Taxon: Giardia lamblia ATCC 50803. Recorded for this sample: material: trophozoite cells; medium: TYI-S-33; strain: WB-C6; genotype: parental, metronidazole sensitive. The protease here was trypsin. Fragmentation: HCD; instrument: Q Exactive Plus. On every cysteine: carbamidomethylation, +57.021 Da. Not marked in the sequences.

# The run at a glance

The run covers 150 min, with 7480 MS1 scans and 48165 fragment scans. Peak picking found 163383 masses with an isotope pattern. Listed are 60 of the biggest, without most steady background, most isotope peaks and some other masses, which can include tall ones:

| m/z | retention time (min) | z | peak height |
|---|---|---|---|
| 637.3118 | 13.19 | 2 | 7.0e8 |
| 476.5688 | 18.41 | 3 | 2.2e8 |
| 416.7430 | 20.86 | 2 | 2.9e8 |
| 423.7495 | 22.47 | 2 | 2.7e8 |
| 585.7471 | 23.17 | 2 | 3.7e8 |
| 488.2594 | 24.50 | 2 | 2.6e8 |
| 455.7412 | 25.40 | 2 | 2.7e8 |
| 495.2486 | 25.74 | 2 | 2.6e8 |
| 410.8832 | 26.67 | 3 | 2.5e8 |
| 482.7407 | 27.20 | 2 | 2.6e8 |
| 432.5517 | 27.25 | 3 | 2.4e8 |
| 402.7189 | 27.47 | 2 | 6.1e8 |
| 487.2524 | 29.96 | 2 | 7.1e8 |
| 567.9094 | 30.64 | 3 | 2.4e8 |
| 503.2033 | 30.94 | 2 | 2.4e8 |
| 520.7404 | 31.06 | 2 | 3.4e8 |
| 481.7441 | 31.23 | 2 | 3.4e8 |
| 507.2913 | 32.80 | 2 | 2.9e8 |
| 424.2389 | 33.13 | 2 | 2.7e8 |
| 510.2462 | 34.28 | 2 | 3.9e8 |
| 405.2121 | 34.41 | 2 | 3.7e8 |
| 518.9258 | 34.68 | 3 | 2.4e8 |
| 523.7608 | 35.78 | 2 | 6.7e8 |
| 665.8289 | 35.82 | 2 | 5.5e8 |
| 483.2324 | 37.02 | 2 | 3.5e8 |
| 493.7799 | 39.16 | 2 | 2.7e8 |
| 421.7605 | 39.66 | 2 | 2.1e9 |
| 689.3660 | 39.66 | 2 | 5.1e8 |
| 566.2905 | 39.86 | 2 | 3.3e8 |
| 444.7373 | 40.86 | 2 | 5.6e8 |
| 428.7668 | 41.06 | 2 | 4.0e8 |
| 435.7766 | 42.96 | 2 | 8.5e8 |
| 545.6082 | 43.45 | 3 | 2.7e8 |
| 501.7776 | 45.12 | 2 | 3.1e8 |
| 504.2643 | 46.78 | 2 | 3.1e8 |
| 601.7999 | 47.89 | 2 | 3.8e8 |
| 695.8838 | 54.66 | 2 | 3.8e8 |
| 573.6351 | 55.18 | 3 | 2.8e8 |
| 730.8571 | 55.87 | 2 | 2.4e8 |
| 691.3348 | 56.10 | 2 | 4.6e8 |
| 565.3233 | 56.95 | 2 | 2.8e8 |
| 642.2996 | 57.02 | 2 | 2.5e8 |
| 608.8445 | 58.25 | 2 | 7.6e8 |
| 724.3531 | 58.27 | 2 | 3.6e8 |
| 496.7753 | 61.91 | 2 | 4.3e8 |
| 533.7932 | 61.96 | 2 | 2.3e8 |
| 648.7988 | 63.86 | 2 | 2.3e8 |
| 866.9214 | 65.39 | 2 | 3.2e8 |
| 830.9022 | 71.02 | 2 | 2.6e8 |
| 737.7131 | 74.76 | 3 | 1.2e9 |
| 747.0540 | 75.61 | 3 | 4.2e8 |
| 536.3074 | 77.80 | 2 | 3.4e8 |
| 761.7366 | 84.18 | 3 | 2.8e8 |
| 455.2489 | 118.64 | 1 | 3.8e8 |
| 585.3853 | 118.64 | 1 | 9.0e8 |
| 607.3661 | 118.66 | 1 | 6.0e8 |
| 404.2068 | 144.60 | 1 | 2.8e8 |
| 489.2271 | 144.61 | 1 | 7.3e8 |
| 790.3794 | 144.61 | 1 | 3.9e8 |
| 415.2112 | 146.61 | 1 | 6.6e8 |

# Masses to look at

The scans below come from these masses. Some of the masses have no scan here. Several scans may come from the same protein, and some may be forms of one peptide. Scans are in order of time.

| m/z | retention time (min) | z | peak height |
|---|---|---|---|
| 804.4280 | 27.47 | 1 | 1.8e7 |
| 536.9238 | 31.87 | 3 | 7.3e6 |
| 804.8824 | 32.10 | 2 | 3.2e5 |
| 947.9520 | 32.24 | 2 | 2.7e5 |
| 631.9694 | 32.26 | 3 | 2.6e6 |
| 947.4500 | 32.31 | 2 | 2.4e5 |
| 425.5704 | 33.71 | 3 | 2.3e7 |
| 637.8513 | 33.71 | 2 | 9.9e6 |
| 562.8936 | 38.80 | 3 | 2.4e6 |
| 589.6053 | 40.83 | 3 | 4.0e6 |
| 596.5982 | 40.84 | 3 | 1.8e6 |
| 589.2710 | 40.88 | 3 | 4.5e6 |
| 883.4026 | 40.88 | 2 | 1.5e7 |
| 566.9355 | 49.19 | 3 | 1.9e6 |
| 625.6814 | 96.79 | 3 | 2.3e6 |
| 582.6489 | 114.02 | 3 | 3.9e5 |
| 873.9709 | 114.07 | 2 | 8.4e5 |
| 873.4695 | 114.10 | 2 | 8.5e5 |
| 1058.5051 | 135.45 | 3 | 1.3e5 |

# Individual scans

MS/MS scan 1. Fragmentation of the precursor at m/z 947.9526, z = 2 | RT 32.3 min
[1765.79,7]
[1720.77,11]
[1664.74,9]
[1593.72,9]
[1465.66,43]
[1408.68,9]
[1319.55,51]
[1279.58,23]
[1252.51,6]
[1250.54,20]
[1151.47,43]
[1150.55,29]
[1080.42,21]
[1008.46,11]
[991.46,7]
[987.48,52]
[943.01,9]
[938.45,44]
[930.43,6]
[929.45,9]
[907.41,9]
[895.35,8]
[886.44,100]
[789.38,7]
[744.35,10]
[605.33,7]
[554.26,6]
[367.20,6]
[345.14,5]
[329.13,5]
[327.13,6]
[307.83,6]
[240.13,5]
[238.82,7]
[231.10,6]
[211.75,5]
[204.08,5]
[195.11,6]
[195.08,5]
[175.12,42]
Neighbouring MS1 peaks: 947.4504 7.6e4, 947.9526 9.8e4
Annotated peaks:
175.12	y(1) +R
789.38	y(8)
886.44	y(9) +P
987.48	y(10) +T
1150.55	y(11) +Y
1279.58	y(12) +E
1465.66	y(14) +GE
1593.72	y(15) +Q
1664.74	y(16) +A
1765.79	y(17) +T
744.35	b(7)
907.41	b(8) +Y
1008.46	b(9) +T
938.45	precursor-H2O++
Match: KTAQGEEYTPSGGNIADR selected as M+1
Confidence in the match: very high
Protein: protein disulfide-isomerase (GL50803_009413, E2RTZ3)

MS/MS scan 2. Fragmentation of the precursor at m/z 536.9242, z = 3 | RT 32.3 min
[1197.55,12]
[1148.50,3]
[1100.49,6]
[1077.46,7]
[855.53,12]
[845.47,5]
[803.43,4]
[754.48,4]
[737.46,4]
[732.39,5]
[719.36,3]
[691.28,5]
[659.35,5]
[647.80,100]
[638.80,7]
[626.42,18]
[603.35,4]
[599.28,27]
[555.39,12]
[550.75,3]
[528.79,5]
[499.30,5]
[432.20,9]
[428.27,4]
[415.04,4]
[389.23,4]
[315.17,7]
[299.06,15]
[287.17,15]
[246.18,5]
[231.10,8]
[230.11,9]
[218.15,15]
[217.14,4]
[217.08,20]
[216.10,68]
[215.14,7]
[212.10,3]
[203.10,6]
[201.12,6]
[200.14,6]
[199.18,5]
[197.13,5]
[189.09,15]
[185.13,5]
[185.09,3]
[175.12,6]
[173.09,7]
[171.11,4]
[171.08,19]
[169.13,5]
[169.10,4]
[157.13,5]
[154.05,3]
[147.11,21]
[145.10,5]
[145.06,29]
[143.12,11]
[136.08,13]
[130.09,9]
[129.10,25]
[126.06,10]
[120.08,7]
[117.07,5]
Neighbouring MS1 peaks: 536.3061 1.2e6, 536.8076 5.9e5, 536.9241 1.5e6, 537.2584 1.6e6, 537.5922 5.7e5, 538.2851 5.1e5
Annotated peaks:
147.11	y(1) +K
218.15	y(2) +A
719.36	y(6)
1100.49	y(9) +SYM
550.75	y(9)++
1197.55	y(10) +P
599.28	y(10)++
647.80	y(11)++ +P
145.06	b(2) +SG
216.10	b(3) +A
315.17	b(4) +V
129.10	y(1)-H2O
130.09	y(1)-NH3
200.14	y(2)-H2O
201.12	y(2)-NH3
638.80	y(11)-H2O++
117.07	a(2)
287.17	a(4)
143.12	internal-AV-CO
169.13	internal-VP-CO
171.11	internal-AV
185.09	internal-PS
197.13	internal-VP
691.28	internal-PPSYMD
136.08	imm(Y)
Match: SGAVPPSYMDKEEAK
Confidence in the match: very high
Protein: protein disulfide-isomerase (GL50803_009413, E2RTZ3)

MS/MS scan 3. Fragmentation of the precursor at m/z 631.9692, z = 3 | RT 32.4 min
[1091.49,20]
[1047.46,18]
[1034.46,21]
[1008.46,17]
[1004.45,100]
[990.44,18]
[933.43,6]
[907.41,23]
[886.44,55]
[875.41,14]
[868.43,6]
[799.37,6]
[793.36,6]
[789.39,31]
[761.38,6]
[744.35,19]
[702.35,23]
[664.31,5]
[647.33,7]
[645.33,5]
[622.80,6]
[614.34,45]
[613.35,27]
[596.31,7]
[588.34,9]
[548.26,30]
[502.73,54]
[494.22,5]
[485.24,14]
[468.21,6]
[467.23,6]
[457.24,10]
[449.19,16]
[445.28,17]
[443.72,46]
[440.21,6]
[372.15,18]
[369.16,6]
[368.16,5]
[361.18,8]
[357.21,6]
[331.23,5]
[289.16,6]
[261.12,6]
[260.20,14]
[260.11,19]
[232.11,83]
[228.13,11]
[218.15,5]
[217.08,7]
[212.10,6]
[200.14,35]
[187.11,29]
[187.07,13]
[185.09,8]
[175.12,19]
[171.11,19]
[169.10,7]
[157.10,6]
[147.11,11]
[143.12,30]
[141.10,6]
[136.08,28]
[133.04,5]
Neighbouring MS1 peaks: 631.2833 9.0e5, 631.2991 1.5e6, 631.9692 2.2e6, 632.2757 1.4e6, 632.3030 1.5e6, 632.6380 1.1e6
Annotated peaks:
175.12	y(1) +R
361.18	y(3) +AD
645.33	y(6) +GNI
702.35	y(7) +G
789.39	y(8) +S
886.44	y(9) +P
443.72	y(9)++
744.35	b(7)
907.41	b(8) +Y
1008.46	b(9) +T
457.24	y(4)-NH3
868.43	y(9)-H2O
485.24	y(10)-H2O++
136.08	imm(Y)
Match: KTAQGEEYTPSGGNIADR
Confidence in the match: high
Protein: protein disulfide-isomerase (GL50803_009413, E2RTZ3)

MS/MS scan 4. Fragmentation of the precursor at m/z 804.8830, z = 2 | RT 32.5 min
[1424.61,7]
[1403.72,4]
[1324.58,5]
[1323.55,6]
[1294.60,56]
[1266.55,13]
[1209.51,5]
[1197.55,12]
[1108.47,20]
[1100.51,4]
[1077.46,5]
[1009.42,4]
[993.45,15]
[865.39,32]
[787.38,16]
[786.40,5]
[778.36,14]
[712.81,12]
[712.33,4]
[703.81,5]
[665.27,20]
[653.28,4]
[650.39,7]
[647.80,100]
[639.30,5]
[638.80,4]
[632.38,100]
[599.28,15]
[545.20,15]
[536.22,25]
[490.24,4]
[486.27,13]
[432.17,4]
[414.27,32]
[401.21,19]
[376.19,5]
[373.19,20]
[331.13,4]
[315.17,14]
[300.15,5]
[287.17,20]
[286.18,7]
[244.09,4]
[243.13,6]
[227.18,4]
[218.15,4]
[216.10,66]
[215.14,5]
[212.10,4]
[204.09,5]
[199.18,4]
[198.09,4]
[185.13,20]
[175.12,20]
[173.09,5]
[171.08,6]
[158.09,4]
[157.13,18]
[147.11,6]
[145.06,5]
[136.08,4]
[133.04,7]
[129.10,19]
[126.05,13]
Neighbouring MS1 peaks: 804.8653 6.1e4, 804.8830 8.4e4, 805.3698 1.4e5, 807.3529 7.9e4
The same neutral mass as scan 2, at another charge and at about the same time. The peaks in common include that scan's b(2), b(3), b(4), y(1), y(2), y(10), y(10)++ and y(11)++.
Annotated peaks:
147.11	y(1) +K
218.15	y(2) +A
1197.55	y(10)
599.28	y(10)++
1294.60	y(11) +P
647.80	y(11)++
145.06	b(2) +SG
216.10	b(3) +A
315.17	b(4) +V
129.10	y(1)-H2O
638.80	y(11)-H2O++
198.09	b(3)-H2O
287.17	a(4)
136.08	imm(Y)
639.30	y(11)-H2O++ isotope
Match: SGAVPPSYMDKEEAK
Confidence in the match: very high
Protein: protein disulfide-isomerase (GL50803_009413, E2RTZ3)

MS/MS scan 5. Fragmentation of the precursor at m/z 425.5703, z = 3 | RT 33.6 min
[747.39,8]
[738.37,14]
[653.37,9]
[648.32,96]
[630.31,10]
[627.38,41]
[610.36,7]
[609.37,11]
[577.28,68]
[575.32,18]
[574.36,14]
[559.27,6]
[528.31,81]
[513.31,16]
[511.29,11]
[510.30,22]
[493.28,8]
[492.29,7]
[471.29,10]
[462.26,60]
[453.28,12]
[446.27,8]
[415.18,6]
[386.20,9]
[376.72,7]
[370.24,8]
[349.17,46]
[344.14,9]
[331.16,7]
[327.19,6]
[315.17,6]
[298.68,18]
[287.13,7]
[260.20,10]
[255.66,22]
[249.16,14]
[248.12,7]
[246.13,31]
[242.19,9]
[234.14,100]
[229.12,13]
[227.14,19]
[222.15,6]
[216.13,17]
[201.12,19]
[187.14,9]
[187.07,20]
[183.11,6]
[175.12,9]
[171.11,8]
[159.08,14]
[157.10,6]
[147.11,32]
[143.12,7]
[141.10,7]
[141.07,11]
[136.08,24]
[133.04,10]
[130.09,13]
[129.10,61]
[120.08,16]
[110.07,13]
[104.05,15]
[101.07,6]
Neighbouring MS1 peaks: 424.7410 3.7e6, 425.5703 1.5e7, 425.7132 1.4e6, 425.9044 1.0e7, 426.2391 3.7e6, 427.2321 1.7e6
Annotated peaks:
147.11	y(1) +K
234.14	y(2) +S
349.17	y(3) +D
462.26	y(4) +L
577.28	y(5) +D
648.32	y(6) +A
747.39	y(7) +V
242.19	b(2) +KL
370.24	b(3) +Q
471.29	b(4) +T
528.31	b(5) +G
627.38	b(6) +V
129.10	y(1)-H2O
130.09	y(1)-NH3
216.13	y(2)-H2O
331.16	y(3)-H2O
559.27	y(5)-H2O
630.31	y(6)-H2O
453.28	b(4)-H2O
227.14	b(4)-H2O++
510.30	b(5)-H2O
255.66	b(5)-H2O++
609.37	b(6)-H2O
610.36	b(6)-NH3
141.07	internal-TG-H2O
143.12	internal-VA-CO
157.10	internal-GV
159.08	internal-TG
171.11	internal-VA
187.07	internal-AD
201.12	internal-DL-CO
229.12	internal-DL
287.13	internal-QTG
344.14	internal-DLD
386.20	internal-QTGV
415.18	internal-ADLD
101.07	imm(Q)
Match: KLQTGVADLDSK
Confidence in the match: very high
Protein: protein disulfide-isomerase (GL50803_009413, E2RTZ3)

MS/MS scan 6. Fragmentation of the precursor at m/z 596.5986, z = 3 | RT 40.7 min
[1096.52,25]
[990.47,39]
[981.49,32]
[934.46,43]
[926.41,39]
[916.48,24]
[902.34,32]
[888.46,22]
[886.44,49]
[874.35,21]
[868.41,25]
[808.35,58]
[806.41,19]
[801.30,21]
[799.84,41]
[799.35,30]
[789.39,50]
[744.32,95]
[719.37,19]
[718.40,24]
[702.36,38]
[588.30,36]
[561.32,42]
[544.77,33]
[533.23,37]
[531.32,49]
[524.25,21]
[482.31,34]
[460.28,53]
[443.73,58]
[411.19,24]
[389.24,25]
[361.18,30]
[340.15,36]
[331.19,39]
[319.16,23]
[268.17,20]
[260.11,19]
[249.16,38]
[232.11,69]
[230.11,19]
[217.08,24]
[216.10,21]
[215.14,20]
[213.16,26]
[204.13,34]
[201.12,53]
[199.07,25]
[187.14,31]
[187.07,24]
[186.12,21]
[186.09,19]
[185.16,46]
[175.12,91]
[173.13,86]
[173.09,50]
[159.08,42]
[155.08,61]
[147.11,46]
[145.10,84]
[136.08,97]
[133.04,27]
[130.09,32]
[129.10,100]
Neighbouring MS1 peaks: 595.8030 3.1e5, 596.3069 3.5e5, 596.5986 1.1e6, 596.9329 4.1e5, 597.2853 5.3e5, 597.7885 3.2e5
Compared with scan 3, the neutral mass is about 106.11 Da lighter. Shared peaks include that scan's y(1), y(3), y(7), y(8), y(9) and y(9)++. Moved by the same mass: scan 3's b(8) to 801.30 (b(7) here), b(9) to 902.34 (b(8) here).
Annotated peaks:
175.12	y(1) +R
361.18	y(3) +AD
702.36	y(7)
789.39	y(8) +S
886.44	y(9) +P
443.73	y(9)++
744.32	y(14)++
808.35	y(15)++ +Q
173.09	b(2) +TA
801.30	b(7)
902.34	b(8) +T
799.35	y(15)-H2O++
799.84	y(15)-NH3++
155.08	b(2)-H2O
145.10	a(2)
874.35	a(8)
136.08	imm(Y)
Match: TAQGEEYTPSGGNIADR + a sodium ion in place of a proton (+21.982 Da) (site open)
Confidence in the match: high
Protein: protein disulfide-isomerase (GL50803_009413, E2RTZ3)

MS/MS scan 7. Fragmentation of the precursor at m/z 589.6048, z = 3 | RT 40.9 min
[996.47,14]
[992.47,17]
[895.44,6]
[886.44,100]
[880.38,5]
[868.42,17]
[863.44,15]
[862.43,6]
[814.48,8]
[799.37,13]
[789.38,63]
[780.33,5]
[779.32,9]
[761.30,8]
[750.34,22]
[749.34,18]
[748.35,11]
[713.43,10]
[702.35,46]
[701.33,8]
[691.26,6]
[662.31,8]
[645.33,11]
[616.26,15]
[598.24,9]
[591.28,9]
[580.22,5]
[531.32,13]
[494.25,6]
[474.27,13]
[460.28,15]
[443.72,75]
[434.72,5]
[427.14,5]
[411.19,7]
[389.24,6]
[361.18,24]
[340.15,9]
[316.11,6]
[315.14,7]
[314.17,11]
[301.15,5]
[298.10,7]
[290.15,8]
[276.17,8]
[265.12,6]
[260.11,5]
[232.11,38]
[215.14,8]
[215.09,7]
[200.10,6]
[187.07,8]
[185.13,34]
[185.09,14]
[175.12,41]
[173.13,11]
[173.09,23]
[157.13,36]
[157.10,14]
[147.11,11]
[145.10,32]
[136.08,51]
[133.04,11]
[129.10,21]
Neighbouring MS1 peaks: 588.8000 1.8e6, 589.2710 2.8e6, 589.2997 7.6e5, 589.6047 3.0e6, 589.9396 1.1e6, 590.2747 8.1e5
Annotated peaks:
175.12	y(1) +R
290.15	y(2) +D
361.18	y(3) +A
474.27	y(4) +I
645.33	y(6) +GN
702.35	y(7) +G
789.38	y(8) +S
886.44	y(9) +P
443.72	y(9)++
494.25	y(10)++ +T
173.09	b(2) +TA
301.15	b(3) +Q
616.26	b(6) +GEE
779.32	b(7) +Y
880.38	b(8) +T
868.42	y(9)-H2O
434.72	y(9)-H2O++
598.24	b(6)-H2O
145.10	a(2)
157.10	internal-PS-CO
157.13	internal-IA-CO
185.09	internal-PS
185.13	internal-IA
187.07	internal-GE
200.10	internal-AQ
265.12	internal-YT
298.10	internal-GEE-H2O
316.11	internal-GEE
136.08	imm(Y)
Match: TAQGEEYTPSGGNIADR selected as M+1
Confidence in the match: very high
Protein: protein disulfide-isomerase (GL50803_009413, E2RTZ3)

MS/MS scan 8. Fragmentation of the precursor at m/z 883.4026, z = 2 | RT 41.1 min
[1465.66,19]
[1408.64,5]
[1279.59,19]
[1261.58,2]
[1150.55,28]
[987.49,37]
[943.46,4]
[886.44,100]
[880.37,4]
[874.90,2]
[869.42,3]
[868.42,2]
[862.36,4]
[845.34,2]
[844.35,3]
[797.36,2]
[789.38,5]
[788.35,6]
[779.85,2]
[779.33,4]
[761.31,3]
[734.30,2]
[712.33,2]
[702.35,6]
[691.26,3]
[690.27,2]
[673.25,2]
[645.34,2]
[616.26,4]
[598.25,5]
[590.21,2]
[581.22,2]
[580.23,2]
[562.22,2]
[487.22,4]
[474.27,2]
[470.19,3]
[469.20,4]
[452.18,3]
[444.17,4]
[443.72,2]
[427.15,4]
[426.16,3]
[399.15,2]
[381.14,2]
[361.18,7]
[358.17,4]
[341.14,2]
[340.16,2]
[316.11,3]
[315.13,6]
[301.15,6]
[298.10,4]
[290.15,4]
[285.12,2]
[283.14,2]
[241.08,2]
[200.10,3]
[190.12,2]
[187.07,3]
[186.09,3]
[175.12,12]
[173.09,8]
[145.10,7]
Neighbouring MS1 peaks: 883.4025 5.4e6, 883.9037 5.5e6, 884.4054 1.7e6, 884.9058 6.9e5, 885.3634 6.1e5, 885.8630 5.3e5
Relative to scan 6, this peptide measures about 21.98 Da lighter. Recurring here: that scan's b(2), y(1), y(3), y(7), y(8), y(9) and y(9)++. Shifted by that mass, divided by the ion's charge: that scan's b(7) to 779.33, b(8) to 880.37, y(15)++ to 797.36.
Annotated peaks:
175.12	y(1) +R
290.15	y(2) +D
361.18	y(3) +A
474.27	y(4) +I
645.34	y(6) +GN
702.35	y(7) +G
789.38	y(8) +S
886.44	y(9) +P
443.72	y(9)++
987.49	y(10) +T
1150.55	y(11) +Y
1279.59	y(12) +E
1408.64	y(13) +E
1465.66	y(14) +G
797.36	y(15)++ +Q
173.09	b(2) +TA
301.15	b(3) +Q
358.17	b(4) +G
487.22	b(5) +E
616.26	b(6) +E
779.33	b(7) +Y
880.37	b(8) +T
868.42	y(9)-H2O
869.42	y(9)-NH3
1261.58	y(12)-H2O
788.35	y(15)-H2O++
283.14	b(3)-H2O
340.16	b(4)-H2O
341.14	b(4)-NH3
469.20	b(5)-H2O
470.19	b(5)-NH3
598.25	b(6)-H2O
761.31	b(7)-H2O
862.36	b(8)-H2O
145.10	a(2)
186.09	internal-QG
187.07	internal-GE
200.10	internal-AQ
315.13	internal-QGE
444.17	internal-QGEE
Match: TAQGEEYTPSGGNIADR
Confidence in the match: very high
Protein: protein disulfide-isomerase (GL50803_009413, E2RTZ3)

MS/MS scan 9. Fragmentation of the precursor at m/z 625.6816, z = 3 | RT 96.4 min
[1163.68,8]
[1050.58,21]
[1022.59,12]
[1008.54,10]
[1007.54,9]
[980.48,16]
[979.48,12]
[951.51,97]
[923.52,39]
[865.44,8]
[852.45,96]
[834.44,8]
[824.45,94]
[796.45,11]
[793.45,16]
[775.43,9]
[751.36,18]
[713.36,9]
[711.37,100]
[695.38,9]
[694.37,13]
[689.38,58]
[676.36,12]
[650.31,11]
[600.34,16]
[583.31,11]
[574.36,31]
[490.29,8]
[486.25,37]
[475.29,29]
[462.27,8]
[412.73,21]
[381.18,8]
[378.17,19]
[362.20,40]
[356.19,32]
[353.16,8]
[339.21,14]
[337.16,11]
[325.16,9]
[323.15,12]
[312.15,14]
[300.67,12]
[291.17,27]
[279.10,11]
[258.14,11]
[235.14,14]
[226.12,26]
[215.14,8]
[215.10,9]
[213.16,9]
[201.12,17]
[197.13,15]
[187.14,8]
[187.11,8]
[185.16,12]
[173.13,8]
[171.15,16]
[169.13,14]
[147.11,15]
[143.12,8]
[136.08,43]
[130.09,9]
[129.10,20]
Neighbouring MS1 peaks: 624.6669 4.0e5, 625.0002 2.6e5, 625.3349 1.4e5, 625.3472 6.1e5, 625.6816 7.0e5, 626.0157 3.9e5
Annotated peaks:
147.11	y(1) +K
291.17	y(3) +GS
362.20	y(4) +A
475.29	y(5) +L
574.36	y(6) +V
689.38	y(7) +D
852.45	y(8) +Y
951.51	y(9) +V
1050.58	y(10) +V
1163.68	y(11) +L
258.14	b(2) +KE
486.25	b(4) +DL
583.31	b(5) +P
711.37	b(6) +Q
356.19	b(6)++
824.45	b(7) +L
412.73	b(7)++
923.52	b(8) +V
462.27	b(8)++
1022.59	b(9) +V
129.10	y(1)-H2O
130.09	y(1)-NH3
834.44	y(8)-H2O
796.45	a(7)
185.16	internal-LV-CO
187.11	internal-DV-CO
213.16	internal-LV
215.10	internal-DV
226.12	internal-PQ
279.10	internal-YD
339.21	internal-LPQ
378.17	internal-VYD
136.08	imm(Y)
Match: KEDLPQLVVYDVLAGSK selected as M+1
Confidence in the match: very high
Protein: protein disulfide-isomerase (GL50803_009413, E2RTZ3)

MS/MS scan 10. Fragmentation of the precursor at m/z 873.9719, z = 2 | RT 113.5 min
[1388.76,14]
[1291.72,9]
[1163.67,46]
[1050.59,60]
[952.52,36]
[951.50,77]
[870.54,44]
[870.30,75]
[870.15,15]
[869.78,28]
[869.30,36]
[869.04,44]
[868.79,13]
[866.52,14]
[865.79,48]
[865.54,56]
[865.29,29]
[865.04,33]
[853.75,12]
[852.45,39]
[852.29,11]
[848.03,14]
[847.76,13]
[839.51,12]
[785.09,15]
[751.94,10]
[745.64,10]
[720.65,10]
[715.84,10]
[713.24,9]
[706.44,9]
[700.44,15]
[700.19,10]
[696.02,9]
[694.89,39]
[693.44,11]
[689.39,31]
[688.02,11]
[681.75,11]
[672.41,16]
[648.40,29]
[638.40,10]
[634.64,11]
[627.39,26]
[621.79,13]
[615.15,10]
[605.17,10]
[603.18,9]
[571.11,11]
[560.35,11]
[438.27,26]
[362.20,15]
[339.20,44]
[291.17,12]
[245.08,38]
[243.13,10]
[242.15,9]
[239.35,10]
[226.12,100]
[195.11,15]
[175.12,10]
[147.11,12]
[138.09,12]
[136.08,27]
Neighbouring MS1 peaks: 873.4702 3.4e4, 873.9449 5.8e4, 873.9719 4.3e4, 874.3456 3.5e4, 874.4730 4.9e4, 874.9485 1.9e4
Annotated peaks:
147.11	y(1) +K
291.17	y(3) +GS
362.20	y(4) +A
689.39	y(7) +DVL
852.45	y(8) +Y
951.50	y(9) +V
1050.59	y(10) +V
1163.67	y(11) +L
1291.72	y(12) +Q
1388.76	y(13) +P
694.89	y(13)++
245.08	b(2) +ED
242.15	internal-LAG
339.20	internal-LPQ
438.27	internal-PQLV
136.08	imm(Y)
Match: EDLPQLVVYDVLAGSK selected as M+1
Confidence in the match: very high
Protein: protein disulfide-isomerase (GL50803_009413, E2RTZ3)

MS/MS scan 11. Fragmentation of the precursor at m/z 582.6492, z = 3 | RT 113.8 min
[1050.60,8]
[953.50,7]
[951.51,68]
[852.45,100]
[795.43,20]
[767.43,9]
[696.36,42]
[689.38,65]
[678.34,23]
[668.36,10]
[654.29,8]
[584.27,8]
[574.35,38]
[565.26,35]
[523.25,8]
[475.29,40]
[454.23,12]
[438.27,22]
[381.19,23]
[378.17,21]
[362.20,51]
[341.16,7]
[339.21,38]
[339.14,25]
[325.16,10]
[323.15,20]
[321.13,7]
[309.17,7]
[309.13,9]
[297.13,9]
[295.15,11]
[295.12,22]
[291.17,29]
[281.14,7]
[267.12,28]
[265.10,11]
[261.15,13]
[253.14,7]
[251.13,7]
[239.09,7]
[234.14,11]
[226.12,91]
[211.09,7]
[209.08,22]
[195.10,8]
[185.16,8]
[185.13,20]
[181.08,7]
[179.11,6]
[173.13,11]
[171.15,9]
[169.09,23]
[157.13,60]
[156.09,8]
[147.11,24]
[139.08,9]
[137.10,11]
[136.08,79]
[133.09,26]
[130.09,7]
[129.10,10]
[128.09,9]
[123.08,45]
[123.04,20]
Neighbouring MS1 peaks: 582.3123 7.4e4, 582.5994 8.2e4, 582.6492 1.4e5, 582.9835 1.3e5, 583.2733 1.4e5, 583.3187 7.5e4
Annotated peaks:
147.11	y(1) +K
234.14	y(2) +S
291.17	y(3) +G
362.20	y(4) +A
475.29	y(5) +L
574.35	y(6) +V
689.38	y(7) +D
852.45	y(8) +Y
951.51	y(9) +V
696.36	b(6)
795.43	b(7) +V
129.10	y(1)-H2O
130.09	y(1)-NH3
565.26	b(5)-H2O
678.34	b(6)-H2O
668.36	a(6)
767.43	a(7)
157.13	internal-LA-CO
185.13	internal-LA
226.12	internal-PQ
339.21	internal-LPQ
378.17	internal-VYD
438.27	internal-PQLV
454.23	internal-DLPQ
136.08	imm(Y)
Match: EDLPQLVVYDVLAGSK
Confidence in the match: very high
Protein: protein disulfide-isomerase (GL50803_009413, E2RTZ3)

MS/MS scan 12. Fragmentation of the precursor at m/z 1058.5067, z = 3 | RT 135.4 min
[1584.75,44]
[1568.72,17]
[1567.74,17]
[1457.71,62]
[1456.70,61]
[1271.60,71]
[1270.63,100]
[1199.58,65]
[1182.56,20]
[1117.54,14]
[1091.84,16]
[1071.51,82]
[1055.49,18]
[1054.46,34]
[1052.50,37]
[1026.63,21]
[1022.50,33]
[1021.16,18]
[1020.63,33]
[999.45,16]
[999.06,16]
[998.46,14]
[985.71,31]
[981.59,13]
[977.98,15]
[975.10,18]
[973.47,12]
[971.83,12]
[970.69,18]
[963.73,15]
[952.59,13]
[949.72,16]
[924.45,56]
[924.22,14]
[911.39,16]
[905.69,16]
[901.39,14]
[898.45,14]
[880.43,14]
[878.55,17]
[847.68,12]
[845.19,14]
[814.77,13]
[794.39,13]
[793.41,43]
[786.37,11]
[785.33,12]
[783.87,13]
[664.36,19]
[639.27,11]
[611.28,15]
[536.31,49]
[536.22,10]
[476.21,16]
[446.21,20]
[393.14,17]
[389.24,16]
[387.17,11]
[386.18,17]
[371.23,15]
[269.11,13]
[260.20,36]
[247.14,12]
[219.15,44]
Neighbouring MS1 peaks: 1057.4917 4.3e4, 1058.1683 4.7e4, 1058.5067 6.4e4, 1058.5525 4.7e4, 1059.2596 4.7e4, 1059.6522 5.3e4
Annotated peaks:
260.20	y(2) +IK
389.24	y(3) +E
536.31	y(4) +F
664.36	y(5) +Q
793.41	y(6) +E
924.45	y(7) +M
1071.51	y(8) +F
1199.58	y(9) +Q
1456.70	y(11) +WA
1584.75	y(12) +Q
247.14	b(2) +FV
476.21	b(4) +ND
371.23	y(3)-H2O
1182.56	y(9)-NH3
783.87	y(12)-H2O++
998.46	b(8)-H2O
999.45	b(8)-NH3
219.15	a(2)
1052.50	precursor-NH3+++
386.18	internal-QWA
393.14	internal-NDY
1457.71	y(11) isotope
Match: FVNDYYTLTSIDGVQWAQFMEQFEIK selected as M+1
Confidence in the match: very high
Protein: protein disulfide-isomerase (GL50803_009413, E2RTZ3)

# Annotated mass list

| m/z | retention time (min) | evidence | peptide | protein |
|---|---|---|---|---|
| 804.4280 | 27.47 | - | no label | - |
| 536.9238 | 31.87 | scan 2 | SGAVPPSYMDKEEAK | protein disulfide-isomerase (E2RTZ3) |
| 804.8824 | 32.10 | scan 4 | SGAVPPSYMDKEEAK | protein disulfide-isomerase (E2RTZ3) |
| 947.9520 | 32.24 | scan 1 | KTAQGEEYTPSGGNIADR selected as M+1 | protein disulfide-isomerase (E2RTZ3) |
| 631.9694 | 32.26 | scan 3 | KTAQGEEYTPSGGNIADR | protein disulfide-isomerase (E2RTZ3) |
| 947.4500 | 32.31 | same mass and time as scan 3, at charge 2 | KTAQGEEYTPSGGNIADR | protein disulfide-isomerase (E2RTZ3) |
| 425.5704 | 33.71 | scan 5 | KLQTGVADLDSK | protein disulfide-isomerase (E2RTZ3) |
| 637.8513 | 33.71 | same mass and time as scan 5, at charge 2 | KLQTGVADLDSK | protein disulfide-isomerase (E2RTZ3) |
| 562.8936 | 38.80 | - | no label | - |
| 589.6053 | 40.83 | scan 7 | TAQGEEYTPSGGNIADR selected as M+1 | protein disulfide-isomerase (E2RTZ3) |
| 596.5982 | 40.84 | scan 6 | TAQGEEYTPSGGNIADR and a sodium ion in place of a proton (+21.982 Da), position not fixed by the fragments | protein disulfide-isomerase (E2RTZ3) |
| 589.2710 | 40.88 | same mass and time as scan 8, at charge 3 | TAQGEEYTPSGGNIADR | protein disulfide-isomerase (E2RTZ3) |
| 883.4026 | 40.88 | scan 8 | TAQGEEYTPSGGNIADR | protein disulfide-isomerase (E2RTZ3) |
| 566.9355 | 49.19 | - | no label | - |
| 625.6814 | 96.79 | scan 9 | KEDLPQLVVYDVLAGSK selected as M+1 | protein disulfide-isomerase (E2RTZ3) |
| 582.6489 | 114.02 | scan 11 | EDLPQLVVYDVLAGSK | protein disulfide-isomerase (E2RTZ3) |
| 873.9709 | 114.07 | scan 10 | EDLPQLVVYDVLAGSK selected as M+1 | protein disulfide-isomerase (E2RTZ3) |
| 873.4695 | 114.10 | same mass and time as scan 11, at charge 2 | EDLPQLVVYDVLAGSK | protein disulfide-isomerase (E2RTZ3) |
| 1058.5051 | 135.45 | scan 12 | FVNDYYTLTSIDGVQWAQFMEQFEIK selected as M+1 | protein disulfide-isomerase (E2RTZ3) |

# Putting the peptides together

- Scans 1, 2, 3, 4, 5, 6, 7, 8, 9, 10, 11 and 12: 7 peptides of protein disulfide-isomerase (GL50803_009413, E2RTZ3). These scans cover residues 255-309, 333-347 and 351-368 of its 449 residues.